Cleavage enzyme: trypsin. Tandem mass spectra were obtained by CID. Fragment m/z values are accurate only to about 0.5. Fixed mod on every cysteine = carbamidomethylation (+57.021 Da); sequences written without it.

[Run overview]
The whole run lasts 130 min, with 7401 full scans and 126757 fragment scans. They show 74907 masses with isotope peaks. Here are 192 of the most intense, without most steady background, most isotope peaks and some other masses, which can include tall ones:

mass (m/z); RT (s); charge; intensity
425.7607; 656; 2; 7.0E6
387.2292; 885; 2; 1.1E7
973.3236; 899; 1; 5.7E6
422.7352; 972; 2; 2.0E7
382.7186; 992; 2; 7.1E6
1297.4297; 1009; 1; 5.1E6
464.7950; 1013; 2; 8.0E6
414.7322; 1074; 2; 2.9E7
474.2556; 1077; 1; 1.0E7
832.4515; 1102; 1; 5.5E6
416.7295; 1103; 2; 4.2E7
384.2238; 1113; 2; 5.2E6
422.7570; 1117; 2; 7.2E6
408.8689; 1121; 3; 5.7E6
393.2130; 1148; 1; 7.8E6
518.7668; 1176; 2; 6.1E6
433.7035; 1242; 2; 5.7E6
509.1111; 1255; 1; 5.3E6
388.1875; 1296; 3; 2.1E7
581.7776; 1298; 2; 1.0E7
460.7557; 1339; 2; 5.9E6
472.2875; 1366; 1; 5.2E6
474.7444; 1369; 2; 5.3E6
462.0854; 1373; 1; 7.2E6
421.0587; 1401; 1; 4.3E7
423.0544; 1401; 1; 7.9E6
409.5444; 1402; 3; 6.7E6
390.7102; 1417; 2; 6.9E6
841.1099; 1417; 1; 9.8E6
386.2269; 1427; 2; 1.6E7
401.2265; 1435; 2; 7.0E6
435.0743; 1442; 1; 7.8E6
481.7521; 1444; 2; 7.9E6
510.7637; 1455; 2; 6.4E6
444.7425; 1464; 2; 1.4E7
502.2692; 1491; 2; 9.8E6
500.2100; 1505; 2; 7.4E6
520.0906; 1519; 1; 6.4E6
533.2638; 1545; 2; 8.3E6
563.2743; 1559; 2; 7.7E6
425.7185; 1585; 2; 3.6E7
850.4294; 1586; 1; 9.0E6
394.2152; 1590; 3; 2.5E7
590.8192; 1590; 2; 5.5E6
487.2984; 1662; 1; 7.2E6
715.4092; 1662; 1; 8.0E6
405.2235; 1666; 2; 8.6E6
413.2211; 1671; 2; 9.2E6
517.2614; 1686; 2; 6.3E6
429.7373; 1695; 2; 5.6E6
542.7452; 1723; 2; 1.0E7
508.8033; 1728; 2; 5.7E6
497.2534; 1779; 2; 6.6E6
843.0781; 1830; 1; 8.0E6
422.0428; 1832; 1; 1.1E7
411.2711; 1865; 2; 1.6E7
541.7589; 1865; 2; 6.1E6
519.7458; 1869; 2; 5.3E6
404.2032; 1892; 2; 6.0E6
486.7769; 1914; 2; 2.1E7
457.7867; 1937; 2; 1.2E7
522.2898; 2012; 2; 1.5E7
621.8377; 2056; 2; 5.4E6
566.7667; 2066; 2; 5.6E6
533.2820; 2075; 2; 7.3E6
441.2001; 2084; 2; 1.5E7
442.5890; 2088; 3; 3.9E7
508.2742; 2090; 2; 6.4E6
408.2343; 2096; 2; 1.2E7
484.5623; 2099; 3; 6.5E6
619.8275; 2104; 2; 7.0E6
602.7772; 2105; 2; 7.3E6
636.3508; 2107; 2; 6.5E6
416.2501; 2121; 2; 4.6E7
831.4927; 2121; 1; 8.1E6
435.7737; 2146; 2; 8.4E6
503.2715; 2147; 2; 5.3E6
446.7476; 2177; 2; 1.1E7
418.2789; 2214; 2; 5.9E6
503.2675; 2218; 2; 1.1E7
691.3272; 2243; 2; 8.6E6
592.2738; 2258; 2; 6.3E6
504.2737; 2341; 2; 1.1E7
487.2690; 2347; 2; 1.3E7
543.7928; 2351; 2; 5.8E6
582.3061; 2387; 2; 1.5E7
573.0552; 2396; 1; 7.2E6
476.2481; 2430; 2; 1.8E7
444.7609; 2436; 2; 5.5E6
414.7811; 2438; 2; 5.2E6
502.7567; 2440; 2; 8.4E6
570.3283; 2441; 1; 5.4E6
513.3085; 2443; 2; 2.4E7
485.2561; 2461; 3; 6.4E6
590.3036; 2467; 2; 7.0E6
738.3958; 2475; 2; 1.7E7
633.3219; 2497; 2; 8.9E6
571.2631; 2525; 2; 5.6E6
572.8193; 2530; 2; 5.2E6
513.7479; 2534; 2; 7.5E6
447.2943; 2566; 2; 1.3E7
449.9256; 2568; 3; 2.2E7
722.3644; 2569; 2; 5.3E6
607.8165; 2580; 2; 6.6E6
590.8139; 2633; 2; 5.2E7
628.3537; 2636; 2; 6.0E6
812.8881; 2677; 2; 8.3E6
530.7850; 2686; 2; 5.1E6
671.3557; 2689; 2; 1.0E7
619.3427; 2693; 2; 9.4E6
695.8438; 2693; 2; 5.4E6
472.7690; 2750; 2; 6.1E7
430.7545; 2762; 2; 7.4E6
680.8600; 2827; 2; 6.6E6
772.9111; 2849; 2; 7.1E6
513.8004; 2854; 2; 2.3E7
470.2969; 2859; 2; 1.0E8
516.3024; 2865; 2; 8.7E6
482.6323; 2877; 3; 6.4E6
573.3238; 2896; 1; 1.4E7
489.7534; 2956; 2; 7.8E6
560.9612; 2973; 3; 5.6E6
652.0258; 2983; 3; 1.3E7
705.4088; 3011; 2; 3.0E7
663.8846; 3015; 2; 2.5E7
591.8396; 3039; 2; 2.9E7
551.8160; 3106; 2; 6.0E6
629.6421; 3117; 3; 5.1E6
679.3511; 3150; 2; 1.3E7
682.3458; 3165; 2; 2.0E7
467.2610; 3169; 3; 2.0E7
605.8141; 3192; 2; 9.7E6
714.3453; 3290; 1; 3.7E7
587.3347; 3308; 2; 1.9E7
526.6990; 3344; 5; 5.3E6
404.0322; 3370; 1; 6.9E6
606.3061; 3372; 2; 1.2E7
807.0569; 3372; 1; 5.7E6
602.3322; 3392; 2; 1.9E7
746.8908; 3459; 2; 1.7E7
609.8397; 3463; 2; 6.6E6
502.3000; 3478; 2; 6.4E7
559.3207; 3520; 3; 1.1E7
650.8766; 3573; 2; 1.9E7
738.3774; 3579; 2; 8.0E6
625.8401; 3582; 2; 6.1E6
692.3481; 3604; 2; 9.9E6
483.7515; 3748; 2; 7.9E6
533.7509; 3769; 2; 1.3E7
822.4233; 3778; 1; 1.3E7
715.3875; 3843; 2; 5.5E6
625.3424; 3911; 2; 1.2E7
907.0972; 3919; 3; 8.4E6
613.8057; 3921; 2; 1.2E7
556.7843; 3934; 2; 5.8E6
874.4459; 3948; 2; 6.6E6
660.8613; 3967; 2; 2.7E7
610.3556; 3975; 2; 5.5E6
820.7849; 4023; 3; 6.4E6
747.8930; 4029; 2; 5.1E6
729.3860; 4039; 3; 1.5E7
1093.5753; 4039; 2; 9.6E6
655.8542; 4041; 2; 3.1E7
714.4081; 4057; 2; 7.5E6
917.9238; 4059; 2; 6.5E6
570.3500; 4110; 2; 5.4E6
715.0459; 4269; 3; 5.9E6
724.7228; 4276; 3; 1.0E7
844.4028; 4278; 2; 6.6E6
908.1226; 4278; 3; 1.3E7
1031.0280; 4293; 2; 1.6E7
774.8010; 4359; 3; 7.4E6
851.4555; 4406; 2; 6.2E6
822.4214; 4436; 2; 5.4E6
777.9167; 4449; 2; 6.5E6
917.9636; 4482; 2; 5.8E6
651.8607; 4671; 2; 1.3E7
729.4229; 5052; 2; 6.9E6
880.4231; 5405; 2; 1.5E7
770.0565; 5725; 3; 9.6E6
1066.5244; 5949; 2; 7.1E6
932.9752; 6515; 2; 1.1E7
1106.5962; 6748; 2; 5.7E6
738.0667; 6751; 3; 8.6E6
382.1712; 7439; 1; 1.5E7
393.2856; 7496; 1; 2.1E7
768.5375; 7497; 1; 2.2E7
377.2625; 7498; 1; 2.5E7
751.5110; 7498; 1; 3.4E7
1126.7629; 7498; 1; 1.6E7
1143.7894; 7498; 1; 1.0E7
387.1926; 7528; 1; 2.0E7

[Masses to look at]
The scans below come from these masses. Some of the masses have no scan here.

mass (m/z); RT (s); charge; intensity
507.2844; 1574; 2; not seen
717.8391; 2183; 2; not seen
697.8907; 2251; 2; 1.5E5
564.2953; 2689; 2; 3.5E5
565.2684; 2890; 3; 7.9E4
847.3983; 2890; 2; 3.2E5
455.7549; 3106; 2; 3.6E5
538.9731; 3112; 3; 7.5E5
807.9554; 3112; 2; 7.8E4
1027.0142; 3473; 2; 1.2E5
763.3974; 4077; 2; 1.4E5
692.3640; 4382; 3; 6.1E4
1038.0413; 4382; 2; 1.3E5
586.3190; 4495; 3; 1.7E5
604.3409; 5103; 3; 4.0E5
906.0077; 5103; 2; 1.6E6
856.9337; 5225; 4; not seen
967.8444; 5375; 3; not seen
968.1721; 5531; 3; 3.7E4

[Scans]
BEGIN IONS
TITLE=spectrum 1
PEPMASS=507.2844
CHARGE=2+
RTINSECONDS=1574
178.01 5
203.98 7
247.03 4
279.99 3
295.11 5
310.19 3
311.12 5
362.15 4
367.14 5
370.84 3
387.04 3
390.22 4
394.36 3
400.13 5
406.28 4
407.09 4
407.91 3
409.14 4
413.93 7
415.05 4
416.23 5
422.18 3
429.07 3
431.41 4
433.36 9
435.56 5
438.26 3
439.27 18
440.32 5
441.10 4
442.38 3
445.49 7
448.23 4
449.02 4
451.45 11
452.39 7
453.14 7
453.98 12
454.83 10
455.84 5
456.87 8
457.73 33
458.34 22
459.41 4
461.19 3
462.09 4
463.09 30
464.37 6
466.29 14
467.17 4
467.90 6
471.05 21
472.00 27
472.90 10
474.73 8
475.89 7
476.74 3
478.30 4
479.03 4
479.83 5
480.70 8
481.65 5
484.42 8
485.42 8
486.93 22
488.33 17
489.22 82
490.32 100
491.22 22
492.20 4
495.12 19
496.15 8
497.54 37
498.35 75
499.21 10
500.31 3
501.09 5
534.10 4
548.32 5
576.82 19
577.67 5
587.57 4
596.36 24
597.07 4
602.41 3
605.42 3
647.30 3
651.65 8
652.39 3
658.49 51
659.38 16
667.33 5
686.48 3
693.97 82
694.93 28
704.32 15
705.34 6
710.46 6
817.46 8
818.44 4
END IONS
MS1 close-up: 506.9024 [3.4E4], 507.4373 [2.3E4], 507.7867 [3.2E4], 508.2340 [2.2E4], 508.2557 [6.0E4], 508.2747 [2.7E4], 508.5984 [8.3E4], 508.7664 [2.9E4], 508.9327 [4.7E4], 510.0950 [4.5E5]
Ion assignments:
y_3	362.15
y_5	548.32
y_6	647.30
y_7	704.32
y_8	817.46
y_9++	457.73
b_3	310.19
b_4	367.14
b_5	466.29
b_7	652.39
b_5-H2O	448.23
parent-H2O++	498.35
b_5 13C	467.17
y_7 13C	705.34
y_8 13C	818.44
Peptide: VPIGVGENTK
Posterior probability: 90%

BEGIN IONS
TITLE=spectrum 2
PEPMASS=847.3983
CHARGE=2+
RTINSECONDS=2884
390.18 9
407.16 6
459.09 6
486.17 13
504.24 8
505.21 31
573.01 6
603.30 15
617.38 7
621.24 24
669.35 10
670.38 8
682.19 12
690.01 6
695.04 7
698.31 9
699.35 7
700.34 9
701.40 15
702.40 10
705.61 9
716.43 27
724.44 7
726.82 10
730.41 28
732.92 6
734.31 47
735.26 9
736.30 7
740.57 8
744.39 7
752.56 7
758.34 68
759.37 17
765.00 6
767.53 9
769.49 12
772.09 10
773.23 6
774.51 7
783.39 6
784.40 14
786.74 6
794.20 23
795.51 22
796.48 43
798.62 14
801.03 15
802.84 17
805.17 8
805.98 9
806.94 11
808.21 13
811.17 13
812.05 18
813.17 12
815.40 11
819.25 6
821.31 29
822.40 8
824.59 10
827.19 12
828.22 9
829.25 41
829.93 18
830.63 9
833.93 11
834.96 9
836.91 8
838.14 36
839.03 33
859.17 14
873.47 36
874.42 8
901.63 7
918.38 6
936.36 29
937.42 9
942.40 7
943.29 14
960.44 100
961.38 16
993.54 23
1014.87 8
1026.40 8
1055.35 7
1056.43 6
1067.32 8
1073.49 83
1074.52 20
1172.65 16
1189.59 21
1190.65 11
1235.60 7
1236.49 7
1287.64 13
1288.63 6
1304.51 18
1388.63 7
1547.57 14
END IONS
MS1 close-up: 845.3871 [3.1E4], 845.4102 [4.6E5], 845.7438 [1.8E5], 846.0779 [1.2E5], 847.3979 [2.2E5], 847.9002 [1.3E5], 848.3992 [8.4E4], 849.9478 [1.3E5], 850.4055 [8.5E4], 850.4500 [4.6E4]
Ion assignments:
y_3	390.18
y_4	505.21
y_6	701.40
y_7	758.34
y_8	873.47
y_9	960.44
y_10	1073.49
y_11	1172.65
y_12	1287.64
y_13	1388.63
y_13++	695.04
y_14++	730.41
y_15++	812.05
b_4	407.16
b_6	621.24
b_7	734.31
b_8	821.31
b_9	936.36
b_10	993.54
b_12	1189.59
b_13	1304.51
b_15	1547.57
y_9-H2O	942.40
b_5-H2O	504.24
b_6-H2O	603.30
b_7-H2O	716.43
b_9-H2O	918.38
parent-H2O++	838.14
b_7 13C	735.26
y_7 13C	759.37
b_8 13C	822.40
y_8 13C	874.42
b_9 13C	937.42
y_9 13C	961.38
y_10 13C	1074.52
b_12 13C	1190.65
y_12 13C	1288.63
Peptide: AYATDVLSDGPVDNEK
Posterior probability: 99%

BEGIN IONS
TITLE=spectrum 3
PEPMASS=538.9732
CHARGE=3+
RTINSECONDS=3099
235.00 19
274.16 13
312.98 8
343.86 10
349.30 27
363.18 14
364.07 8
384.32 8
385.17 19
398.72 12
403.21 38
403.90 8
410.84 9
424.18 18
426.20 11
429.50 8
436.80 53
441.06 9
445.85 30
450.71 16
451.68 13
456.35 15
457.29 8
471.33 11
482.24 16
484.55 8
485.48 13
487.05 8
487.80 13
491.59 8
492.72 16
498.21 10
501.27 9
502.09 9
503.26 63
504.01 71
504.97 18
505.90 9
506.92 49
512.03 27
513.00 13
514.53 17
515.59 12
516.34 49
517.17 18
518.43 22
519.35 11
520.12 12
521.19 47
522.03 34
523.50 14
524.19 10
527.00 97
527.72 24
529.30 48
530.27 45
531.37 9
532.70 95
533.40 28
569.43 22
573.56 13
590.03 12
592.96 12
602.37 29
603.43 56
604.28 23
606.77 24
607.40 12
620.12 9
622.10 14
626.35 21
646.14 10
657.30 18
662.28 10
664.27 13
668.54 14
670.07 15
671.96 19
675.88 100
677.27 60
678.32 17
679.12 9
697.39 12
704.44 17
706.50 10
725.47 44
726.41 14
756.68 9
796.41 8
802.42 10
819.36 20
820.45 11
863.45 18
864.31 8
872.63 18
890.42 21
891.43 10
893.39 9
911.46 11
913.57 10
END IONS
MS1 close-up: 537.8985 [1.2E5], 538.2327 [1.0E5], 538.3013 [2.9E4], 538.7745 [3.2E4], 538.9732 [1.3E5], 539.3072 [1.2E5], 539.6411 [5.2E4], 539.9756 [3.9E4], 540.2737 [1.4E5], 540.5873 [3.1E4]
Ion assignments:
y_2	274.16
y_3	403.21
y_4	516.34
y_5	603.43
y_6	704.44
y_7	819.36
y_8	890.42
y_8++	445.85
y_11++	573.56
b_5	569.43
b_6	626.35
b_7	725.47
b_8	796.41
b_8++	398.72
b_9	911.46
b_9++	456.35
b_10++	506.92
y_4 13C	517.17
y_5 13C	604.28
b_7 13C	726.41
y_7 13C	820.45
y_8 13C	891.43
Peptide: LKDIVGVADTSLEVR
Posterior probability: 99%

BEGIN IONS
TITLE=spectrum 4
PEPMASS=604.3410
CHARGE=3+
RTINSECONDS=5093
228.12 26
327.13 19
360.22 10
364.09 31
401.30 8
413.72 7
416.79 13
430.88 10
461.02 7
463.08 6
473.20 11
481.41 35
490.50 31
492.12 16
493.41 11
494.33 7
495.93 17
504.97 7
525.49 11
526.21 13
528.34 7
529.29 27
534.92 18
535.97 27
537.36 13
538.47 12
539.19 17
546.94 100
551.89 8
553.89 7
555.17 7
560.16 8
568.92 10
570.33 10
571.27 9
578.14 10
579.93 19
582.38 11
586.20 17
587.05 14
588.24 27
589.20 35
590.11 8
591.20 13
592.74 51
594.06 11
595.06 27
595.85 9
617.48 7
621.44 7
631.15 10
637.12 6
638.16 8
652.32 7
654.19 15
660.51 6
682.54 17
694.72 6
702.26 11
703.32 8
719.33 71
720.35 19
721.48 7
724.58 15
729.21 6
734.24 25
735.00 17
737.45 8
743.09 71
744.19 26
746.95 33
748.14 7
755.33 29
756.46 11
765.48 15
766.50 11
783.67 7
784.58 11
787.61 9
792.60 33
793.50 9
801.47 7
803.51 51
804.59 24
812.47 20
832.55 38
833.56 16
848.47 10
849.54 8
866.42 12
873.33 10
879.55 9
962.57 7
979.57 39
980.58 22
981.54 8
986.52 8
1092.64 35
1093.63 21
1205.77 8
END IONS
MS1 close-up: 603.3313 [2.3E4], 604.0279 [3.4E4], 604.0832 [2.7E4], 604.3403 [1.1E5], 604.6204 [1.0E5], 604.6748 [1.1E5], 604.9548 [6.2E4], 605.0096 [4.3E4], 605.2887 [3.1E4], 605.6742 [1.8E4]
Ion assignments:
y_3	364.09
y_4	492.12
y_6	719.33
y_6++	360.22
y_7	832.55
y_7++	416.79
y_8++	473.20
y_13++	743.09
y_14++	792.60
b_2	228.12
b_3	327.13
b_5	537.36
b_6	652.32
b_7	765.48
b_8	866.42
b_9	979.57
b_9++	490.50
b_10	1092.64
b_10++	546.94
b_11	1205.77
b_12++	660.51
b_13++	724.58
y_5-H2O	588.24
y_5-NH3	589.20
y_6-NH3	702.26
b_8-H2O	848.47
b_9-NH3	962.57
b_9-H2O++	481.41
a_7	737.45
y_5-NH3 13C	590.11
y_6 13C	720.35
y_7 13C	833.56
b_9 13C	980.58
b_10 13C	1093.63
Peptide: LNVPIDLTLLLNQCGK
Posterior probability: 99%

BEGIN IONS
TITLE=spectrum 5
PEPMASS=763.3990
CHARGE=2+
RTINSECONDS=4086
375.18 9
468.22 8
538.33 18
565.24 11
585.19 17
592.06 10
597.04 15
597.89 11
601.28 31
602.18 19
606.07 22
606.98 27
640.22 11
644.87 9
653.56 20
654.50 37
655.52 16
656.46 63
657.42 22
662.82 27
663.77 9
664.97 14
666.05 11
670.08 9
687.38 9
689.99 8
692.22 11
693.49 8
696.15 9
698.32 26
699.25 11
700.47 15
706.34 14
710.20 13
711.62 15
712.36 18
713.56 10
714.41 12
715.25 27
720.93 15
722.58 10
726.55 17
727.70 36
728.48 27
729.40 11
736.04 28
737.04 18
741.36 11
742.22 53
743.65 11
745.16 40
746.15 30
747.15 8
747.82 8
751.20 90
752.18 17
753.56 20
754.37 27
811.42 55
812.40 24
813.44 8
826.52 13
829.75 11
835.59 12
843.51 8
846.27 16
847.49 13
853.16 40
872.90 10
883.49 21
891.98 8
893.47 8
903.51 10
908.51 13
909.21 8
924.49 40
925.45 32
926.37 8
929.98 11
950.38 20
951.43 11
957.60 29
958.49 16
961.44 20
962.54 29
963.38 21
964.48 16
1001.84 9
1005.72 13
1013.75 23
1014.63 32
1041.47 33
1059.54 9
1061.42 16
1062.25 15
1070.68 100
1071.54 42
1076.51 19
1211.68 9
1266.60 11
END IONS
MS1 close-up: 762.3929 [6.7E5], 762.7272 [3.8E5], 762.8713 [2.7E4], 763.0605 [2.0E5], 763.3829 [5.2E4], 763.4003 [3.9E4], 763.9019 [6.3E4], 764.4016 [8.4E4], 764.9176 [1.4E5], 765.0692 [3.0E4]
Ion assignments:
y_5	601.28
y_6	714.41
y_7	811.42
y_8	924.49
b_5	602.18
b_6	715.25
b_5-NH3	585.19
b_6-NH3	698.32
y_3 or b_3	375.18
b_11 or y_11	1266.60
parent-H2O++	754.37
b_6-NH3 13C	699.25
Peptide: CVDNILPLPEDLK
Posterior probability: 90%

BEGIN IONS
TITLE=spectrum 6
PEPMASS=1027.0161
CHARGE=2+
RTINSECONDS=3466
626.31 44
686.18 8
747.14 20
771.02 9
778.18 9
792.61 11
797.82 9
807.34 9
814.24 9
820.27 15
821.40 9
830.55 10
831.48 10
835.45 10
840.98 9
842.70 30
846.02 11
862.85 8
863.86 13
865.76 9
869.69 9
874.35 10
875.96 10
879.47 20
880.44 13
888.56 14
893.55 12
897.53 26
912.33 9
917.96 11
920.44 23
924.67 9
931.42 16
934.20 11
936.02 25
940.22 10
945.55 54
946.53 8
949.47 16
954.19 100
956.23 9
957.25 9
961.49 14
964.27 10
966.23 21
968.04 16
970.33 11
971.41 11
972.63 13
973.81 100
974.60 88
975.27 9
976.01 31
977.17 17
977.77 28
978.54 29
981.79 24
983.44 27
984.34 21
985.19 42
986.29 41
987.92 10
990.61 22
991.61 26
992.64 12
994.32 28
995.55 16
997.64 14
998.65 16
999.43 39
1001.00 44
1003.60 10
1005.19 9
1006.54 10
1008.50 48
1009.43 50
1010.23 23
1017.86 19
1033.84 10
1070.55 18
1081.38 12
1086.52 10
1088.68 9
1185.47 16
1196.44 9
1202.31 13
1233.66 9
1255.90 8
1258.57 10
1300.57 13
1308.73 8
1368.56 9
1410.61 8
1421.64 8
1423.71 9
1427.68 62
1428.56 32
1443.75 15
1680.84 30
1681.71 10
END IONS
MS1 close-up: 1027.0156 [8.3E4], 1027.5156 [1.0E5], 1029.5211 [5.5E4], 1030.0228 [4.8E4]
Ion assignments:
y_6	626.31
y_10	1070.55
y_11	1233.66
y_13	1421.64
b_7	820.27
b_10	1185.47
b_12	1427.68
b_15	1680.84
b_17++	954.19
b_12-NH3	1410.61
b_8 or y_9	983.44
b_7 13C	821.40
b_12 13C	1428.56
b_15 13C	1681.71
Peptide: KEQVFSTYSDNQPGVLIQ
Posterior probability: 98%

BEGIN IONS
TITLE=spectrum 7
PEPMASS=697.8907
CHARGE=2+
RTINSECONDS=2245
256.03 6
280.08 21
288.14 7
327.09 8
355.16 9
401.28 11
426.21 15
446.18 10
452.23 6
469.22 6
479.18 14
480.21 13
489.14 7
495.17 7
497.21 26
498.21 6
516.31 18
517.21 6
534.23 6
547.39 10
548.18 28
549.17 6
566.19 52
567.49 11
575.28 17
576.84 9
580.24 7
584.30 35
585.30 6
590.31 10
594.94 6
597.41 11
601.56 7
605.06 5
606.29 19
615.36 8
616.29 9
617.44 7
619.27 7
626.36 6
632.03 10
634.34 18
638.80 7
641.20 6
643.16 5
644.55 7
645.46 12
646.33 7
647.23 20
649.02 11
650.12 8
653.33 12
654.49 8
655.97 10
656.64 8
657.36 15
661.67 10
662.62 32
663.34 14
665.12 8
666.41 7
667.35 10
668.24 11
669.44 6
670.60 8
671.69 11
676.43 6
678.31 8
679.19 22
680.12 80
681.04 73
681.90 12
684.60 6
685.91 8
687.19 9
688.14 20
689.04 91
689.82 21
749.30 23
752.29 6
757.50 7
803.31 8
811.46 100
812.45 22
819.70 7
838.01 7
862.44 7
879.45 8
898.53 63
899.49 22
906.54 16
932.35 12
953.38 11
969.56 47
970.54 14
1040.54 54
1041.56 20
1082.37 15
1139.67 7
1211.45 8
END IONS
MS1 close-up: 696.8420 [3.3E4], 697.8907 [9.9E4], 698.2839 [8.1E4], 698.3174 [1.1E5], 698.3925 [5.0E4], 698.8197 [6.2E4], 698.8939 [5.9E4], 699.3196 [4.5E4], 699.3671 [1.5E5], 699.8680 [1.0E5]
Ion assignments:
y_5	516.31
y_6	615.36
y_8	811.46
y_9	898.53
y_10	969.56
y_11	1040.54
y_12	1139.67
b_3	256.03
b_4	355.16
b_5	426.21
b_6	497.21
b_7	584.30
b_10	879.45
b_6-H2O	479.18
b_7-H2O	566.19
b_8-H2O	663.34
a_6	469.22
a_8	653.33
parent-H2O++	689.04
y_5 13C	517.21
b_7 13C	585.30
y_8 13C	812.45
y_9 13C	899.49
y_10 13C	970.54
y_11 13C	1041.56
Peptide: SPAVAASPVVQAAAR
Posterior probability: 99%

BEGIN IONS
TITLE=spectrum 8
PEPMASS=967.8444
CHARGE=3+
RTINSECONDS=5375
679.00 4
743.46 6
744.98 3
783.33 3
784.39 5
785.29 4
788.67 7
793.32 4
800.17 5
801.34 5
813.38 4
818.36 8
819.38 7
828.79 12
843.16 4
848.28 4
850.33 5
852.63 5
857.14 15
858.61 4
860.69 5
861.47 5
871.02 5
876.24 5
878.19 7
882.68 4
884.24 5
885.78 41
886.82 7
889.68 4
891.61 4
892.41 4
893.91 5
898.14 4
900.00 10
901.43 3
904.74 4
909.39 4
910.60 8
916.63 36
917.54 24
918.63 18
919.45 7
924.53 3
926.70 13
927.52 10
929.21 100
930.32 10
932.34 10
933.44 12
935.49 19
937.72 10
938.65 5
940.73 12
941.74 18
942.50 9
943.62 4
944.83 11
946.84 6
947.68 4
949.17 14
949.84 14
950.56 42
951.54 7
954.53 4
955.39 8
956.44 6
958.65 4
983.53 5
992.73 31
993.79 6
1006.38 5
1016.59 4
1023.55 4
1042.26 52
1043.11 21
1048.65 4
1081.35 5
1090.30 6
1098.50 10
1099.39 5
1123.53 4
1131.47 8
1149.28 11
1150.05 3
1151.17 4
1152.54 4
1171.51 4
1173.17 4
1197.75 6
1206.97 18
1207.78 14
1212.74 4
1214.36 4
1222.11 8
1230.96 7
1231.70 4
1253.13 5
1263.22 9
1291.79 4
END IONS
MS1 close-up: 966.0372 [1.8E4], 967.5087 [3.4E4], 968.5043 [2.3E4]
Ion assignments:
y_8	916.63
y_17++	828.79
y_18++	857.14
y_19++	885.78
y_20++	935.49
y_21++	992.73
y_22++	1042.26
y_23++	1098.50
y_24++	1149.28
y_25++	1206.97
y_26++	1263.22
b_8	818.36
Peptide: GFNGLDTLVDVGGGIGATVGAITAHYPTVK with an M+1 precursor
Posterior probability: 98%

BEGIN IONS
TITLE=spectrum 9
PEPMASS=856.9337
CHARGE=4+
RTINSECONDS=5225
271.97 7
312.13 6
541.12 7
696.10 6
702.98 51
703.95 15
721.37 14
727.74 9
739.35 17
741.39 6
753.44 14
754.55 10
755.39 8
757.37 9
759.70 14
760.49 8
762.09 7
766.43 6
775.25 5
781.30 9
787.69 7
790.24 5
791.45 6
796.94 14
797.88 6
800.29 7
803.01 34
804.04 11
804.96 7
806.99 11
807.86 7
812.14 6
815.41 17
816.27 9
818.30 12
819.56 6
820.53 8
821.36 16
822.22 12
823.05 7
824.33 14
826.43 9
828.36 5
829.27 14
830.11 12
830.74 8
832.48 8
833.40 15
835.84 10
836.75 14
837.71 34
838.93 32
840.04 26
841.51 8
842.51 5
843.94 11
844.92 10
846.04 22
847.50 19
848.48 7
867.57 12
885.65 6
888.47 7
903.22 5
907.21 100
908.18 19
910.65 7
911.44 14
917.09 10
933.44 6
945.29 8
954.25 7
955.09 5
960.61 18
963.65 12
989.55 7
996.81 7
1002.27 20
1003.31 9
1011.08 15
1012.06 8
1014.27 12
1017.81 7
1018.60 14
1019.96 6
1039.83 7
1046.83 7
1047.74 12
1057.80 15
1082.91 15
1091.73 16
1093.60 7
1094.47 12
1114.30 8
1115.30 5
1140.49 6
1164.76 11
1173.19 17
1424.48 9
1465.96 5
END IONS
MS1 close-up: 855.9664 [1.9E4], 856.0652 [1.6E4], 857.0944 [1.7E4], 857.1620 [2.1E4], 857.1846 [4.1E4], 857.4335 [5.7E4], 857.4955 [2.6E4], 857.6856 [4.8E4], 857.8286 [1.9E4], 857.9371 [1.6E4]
Ion assignments:
y_10	1093.60
y_13++	702.98
y_14++	759.70
y_15++	803.01
y_16++	867.57
y_17++	917.09
y_18++	960.61
y_20++	1091.73
y_21++	1173.19
y_25++	1465.96
y_27+++	1047.74
b_7	933.44
b_11++	753.44
b_12++	796.94
b_16++	1011.08
Peptide: FHPLYQFFYFDSVESLPVDPLEPGDLKPK
Posterior probability: 99%

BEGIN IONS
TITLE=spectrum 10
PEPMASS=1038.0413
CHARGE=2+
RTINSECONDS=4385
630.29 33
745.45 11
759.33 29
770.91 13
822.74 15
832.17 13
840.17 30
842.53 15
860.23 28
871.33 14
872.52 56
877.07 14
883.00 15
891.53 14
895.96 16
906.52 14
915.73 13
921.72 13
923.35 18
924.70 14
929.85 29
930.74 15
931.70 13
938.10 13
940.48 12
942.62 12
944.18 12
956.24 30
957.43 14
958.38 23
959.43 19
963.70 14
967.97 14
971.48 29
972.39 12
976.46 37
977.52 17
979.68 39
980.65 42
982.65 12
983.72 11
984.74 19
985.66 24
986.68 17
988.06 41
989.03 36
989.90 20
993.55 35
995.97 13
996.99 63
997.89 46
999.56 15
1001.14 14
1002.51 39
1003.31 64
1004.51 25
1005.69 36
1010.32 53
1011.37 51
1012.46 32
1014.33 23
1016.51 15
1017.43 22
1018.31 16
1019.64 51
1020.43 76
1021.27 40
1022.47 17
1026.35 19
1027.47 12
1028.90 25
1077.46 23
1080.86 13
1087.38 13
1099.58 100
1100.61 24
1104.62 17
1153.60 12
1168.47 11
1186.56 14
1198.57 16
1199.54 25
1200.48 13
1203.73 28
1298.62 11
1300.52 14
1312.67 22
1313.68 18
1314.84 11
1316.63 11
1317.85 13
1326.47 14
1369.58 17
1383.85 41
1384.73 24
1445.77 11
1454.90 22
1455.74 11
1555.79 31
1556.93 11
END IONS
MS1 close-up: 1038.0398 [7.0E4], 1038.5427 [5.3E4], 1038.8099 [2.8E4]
Ion assignments:
y_6	630.29
y_7	759.33
y_8	872.52
y_9	971.48
y_10	1099.58
y_11	1198.57
y_12	1312.67
y_13	1383.85
y_14	1454.90
y_15	1555.79
b_10	976.46
b_13	1316.63
b_14	1445.77
b_12-NH3	1186.56
b_13-H2O	1298.62
y_9 13C	972.39
b_10 13C	977.52
y_10 13C	1100.61
y_12 13C	1313.68
y_13 13C	1384.73
y_14 13C	1455.74
y_15 13C	1556.93
Peptide: VAGEYTAANVQVLEALDGVR
Posterior probability: 99%

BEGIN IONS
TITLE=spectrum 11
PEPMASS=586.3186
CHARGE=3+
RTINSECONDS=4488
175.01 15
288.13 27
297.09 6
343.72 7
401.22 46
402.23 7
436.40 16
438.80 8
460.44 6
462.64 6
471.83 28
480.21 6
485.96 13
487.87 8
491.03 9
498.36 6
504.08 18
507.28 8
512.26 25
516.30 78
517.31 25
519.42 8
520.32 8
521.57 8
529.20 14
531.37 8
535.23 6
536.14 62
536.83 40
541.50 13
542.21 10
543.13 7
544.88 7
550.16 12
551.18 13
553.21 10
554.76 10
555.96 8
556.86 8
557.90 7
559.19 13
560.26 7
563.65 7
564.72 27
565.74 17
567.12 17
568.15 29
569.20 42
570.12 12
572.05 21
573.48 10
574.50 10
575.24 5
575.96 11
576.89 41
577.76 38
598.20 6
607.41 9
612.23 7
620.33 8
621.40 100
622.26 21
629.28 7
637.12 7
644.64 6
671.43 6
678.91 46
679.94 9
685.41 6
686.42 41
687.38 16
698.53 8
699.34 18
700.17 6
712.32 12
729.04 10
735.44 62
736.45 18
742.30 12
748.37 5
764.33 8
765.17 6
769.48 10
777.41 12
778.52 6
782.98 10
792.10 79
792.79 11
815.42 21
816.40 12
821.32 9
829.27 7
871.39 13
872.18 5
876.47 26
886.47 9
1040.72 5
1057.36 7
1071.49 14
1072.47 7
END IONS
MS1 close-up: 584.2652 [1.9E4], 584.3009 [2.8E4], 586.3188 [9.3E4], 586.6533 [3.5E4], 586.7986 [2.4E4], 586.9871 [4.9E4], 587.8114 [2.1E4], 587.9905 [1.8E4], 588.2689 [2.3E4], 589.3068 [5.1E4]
Ion assignments:
y_1	175.01
y_2	288.13
y_3	401.22
y_4	516.30
y_6	686.42
y_6++	343.72
y_7	815.42
y_8	886.47
y_10++	564.72
b_5	629.28
b_6	742.30
b_7	871.39
b_7++	436.40
b_8++	471.83
b_9	1071.49
b_9++	536.14
b_12++	678.91
b_13++	735.44
b_14++	792.10
b_10-H2O++	576.89
b_14-H2O++	782.98
b_11++ or y_11++	621.40
y_3 13C	402.23
y_4 13C	517.31
y_6 13C	687.38
y_7 13C	816.40
b_9 13C	1072.47
Peptide: TREELIEAEVADLLR
Posterior probability: 70%
Lower-ranked matches: TREELIEAEVADLIR [30%]
Mass alone cannot separate the I and L versions.

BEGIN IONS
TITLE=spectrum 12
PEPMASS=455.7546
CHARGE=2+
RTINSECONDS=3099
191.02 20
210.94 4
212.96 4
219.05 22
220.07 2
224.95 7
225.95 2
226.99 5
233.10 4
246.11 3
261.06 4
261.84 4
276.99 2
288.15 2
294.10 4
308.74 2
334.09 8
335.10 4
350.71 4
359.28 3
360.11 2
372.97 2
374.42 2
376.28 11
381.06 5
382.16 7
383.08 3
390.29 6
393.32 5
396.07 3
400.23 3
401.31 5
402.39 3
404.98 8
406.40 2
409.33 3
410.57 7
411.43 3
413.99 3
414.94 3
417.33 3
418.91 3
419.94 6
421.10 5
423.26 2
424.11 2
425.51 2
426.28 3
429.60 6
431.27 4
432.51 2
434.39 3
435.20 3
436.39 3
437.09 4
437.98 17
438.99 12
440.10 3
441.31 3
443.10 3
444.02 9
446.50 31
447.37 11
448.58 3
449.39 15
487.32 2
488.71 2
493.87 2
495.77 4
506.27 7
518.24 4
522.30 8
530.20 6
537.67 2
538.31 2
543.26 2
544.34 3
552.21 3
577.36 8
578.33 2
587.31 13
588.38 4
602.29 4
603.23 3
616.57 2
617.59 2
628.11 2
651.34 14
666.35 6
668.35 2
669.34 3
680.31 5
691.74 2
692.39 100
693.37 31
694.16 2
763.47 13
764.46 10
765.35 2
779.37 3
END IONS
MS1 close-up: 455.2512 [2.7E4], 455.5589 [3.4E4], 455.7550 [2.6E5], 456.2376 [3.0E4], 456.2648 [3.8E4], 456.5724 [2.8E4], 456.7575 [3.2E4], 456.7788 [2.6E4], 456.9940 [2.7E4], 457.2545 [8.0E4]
Ion assignments:
y_2	246.11
y_3	393.32
y_4	506.27
y_5	577.36
y_6	692.39
y_7	763.47
b_2	219.05
b_3	334.09
b_5	518.24
y_3-NH3	376.28
a_2	191.02
parent-H2O++	446.50
y_5 13C	578.33
y_6 13C	693.37
Peptide: FADALFVK
Posterior probability: 99%

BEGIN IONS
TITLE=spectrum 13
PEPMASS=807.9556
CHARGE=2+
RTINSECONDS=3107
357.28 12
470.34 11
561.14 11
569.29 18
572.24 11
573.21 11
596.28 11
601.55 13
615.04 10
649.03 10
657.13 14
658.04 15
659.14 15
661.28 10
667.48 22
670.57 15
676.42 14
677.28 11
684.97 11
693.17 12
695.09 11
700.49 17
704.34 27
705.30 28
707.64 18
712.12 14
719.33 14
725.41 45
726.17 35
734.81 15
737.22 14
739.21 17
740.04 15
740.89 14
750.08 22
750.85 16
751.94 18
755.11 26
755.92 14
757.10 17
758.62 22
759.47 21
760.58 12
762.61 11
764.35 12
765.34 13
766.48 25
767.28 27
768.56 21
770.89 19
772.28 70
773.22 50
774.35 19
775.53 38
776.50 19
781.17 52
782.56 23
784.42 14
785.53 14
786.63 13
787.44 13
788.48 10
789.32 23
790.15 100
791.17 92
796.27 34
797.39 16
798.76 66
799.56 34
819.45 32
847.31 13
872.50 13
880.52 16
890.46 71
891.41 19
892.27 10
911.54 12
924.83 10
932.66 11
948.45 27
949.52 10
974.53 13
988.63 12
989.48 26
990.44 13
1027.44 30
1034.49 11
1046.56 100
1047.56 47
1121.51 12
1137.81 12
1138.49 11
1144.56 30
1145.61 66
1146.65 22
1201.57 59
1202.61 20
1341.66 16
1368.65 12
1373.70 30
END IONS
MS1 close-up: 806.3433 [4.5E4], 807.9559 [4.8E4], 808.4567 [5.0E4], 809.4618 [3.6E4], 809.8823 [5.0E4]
Same neutral mass as scan 3, in a different charge state and at about the same time. Recurring here: scan 3's b_5, b_7, b_9, y_6, y_7 and y_8.
Ion assignments:
y_6	704.34
y_7	819.45
y_8	890.46
y_9	989.48
y_10	1046.56
y_11	1145.61
y_13	1373.70
b_3	357.28
b_4	470.34
b_5	569.29
b_7	725.41
b_9	911.54
b_13	1341.66
parent-H2O++	798.76
y_8 13C	891.41
y_9 13C	990.44
y_10 13C	1047.56
y_11 13C	1146.65
Peptide: LKDIVGVADTSLEVR
Posterior probability: 99%

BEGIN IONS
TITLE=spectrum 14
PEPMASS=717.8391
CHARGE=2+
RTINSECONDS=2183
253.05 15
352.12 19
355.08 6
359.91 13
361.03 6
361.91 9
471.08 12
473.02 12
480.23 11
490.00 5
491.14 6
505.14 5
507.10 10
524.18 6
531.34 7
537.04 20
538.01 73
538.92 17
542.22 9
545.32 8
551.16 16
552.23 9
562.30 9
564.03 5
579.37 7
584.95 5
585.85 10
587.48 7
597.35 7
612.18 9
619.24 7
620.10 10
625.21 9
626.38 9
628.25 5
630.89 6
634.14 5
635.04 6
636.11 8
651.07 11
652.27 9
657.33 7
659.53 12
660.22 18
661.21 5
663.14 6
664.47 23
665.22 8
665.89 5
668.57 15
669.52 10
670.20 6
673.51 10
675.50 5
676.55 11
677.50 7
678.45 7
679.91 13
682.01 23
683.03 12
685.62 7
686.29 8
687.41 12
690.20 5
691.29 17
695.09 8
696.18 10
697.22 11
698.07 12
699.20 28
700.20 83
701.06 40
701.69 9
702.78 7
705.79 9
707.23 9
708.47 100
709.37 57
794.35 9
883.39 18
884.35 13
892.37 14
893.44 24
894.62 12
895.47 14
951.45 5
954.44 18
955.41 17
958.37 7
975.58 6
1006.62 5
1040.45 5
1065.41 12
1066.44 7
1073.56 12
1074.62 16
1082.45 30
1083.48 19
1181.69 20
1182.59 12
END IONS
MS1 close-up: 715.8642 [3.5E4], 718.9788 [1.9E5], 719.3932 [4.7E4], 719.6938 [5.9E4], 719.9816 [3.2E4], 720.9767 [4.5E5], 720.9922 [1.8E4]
Ion assignments:
y_7	883.39
y_8	954.44
y_9	1082.45
y_10	1181.69
b_2	253.05
b_3	352.12
b_4	480.23
b_5	551.16
b_8	958.37
y_9-NH3	1065.41
b_6-H2O	696.18
b_6-NH3	697.22
b_7-NH3	794.35
a_6	686.29
parent-H2O++	708.47
y_7 13C	884.35
y_9-NH3 13C	1066.44
y_9 13C	1083.48
y_10 13C	1182.59
Peptide: DHVQAYPFAEEK with an M+1 precursor
Posterior probability: 99%

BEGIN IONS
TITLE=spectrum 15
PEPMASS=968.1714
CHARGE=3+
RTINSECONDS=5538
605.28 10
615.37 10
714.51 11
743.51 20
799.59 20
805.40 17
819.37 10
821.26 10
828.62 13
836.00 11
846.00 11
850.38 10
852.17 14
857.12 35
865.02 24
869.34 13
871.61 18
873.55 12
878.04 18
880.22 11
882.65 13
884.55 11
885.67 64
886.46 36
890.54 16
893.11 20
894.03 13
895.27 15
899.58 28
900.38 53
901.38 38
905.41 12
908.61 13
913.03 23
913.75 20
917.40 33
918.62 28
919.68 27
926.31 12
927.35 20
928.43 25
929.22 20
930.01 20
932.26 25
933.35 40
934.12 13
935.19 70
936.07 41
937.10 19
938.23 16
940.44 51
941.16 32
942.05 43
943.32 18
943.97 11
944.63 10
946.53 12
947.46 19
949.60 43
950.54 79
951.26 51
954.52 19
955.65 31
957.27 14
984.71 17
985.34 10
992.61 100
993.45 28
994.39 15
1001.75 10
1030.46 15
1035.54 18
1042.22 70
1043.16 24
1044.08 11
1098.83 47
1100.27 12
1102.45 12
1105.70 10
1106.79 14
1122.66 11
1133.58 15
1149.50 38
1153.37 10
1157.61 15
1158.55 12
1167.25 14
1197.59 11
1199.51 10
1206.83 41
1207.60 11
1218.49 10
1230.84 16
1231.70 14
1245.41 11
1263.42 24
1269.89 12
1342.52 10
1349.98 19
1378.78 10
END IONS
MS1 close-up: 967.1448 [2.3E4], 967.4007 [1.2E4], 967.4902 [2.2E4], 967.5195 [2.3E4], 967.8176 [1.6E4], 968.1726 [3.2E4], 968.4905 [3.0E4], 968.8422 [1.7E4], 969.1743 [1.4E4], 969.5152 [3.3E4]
Ion assignments:
y_11	1157.61
y_15++	743.51
y_17++	828.62
y_18++	857.12
y_19++	885.67
y_20++	935.19
y_21++	992.61
y_22++	1042.22
y_23++	1098.83
y_24++	1149.50
y_25++	1206.83
y_26++	1263.42
b_6	605.28
b_8	819.37
y_11 13C	1158.55
Peptide: GFN[+0.9840]GLDTLVDVGGGIGATVGAITAHYPTVK with an M+1 precursor
Posterior probability: 90%

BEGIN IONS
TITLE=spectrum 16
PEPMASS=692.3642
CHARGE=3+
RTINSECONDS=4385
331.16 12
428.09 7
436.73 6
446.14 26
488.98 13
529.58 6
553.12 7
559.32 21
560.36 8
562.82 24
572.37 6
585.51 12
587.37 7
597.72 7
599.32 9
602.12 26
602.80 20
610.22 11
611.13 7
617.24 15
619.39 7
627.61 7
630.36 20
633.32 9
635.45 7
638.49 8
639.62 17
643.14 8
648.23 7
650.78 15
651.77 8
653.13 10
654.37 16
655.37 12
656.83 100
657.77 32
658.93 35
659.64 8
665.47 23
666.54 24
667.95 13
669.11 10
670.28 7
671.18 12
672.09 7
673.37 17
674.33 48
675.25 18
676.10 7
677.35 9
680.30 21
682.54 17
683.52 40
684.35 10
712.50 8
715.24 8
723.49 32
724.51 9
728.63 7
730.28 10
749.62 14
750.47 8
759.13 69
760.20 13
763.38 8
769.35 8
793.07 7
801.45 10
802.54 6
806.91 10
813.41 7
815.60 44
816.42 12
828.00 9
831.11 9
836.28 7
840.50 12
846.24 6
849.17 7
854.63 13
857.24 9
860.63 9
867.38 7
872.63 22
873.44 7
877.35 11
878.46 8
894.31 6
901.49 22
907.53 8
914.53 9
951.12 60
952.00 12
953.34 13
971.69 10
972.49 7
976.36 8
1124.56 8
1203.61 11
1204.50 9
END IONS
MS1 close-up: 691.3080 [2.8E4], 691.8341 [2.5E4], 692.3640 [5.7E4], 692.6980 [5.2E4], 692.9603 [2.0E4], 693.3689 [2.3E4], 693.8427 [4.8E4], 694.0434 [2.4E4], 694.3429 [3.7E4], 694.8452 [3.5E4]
Same neutral mass as scan 10, at another charge and at about the same time. The peaks in common include scan 10's b_10, y_6, y_8 and y_9.
Ion assignments:
y_3	331.16
y_4	446.14
y_5	559.32
y_6	630.36
y_8	872.63
y_8++	436.73
y_9	971.69
y_12++	656.83
y_18++	953.34
b_8	763.38
b_9	877.35
b_10	976.36
b_10++	488.98
b_12	1203.61
b_13++	658.93
b_14++	723.49
b_15++	759.13
b_16++	815.60
b_18++	901.49
b_19++	951.12
y_13-H2O++	683.52
b_7-H2O	674.33
y_5 13C	560.36
b_7-H2O 13C	675.25
y_8 13C	873.44
b_12 13C	1204.50
Peptide: VAGEYTAANVQVLEALDGVR
Posterior probability: 99%

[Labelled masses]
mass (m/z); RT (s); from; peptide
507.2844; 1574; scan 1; VPIGVGENTK
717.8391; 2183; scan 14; DHVQAYPFAEEK with an M+1 precursor
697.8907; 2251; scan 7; SPAVAASPVVQAAAR
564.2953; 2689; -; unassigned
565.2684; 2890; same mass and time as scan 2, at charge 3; AYATDVLSDGPVDNEK
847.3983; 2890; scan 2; AYATDVLSDGPVDNEK
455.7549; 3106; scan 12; FADALFVK
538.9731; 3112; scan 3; LKDIVGVADTSLEVR
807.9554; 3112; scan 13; LKDIVGVADTSLEVR
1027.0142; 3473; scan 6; KEQVFSTYSDNQPGVLIQ
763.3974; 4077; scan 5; CVDNILPLPEDLK
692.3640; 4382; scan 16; VAGEYTAANVQVLEALDGVR
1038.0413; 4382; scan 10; VAGEYTAANVQVLEALDGVR
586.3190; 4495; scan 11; TREELIEAEVADLLR (I or L uncertain)
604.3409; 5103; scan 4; LNVPIDLTLLLNQCGK
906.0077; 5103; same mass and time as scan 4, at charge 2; LNVPIDLTLLLNQCGK
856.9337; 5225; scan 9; FHPLYQFFYFDSVESLPVDPLEPGDLKPK
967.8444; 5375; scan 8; GFNGLDTLVDVGGGIGATVGAITAHYPTVK with an M+1 precursor
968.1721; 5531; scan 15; GFN[+0.9840]GLDTLVDVGGGIGATVGAITAHYPTVK with an M+1 precursor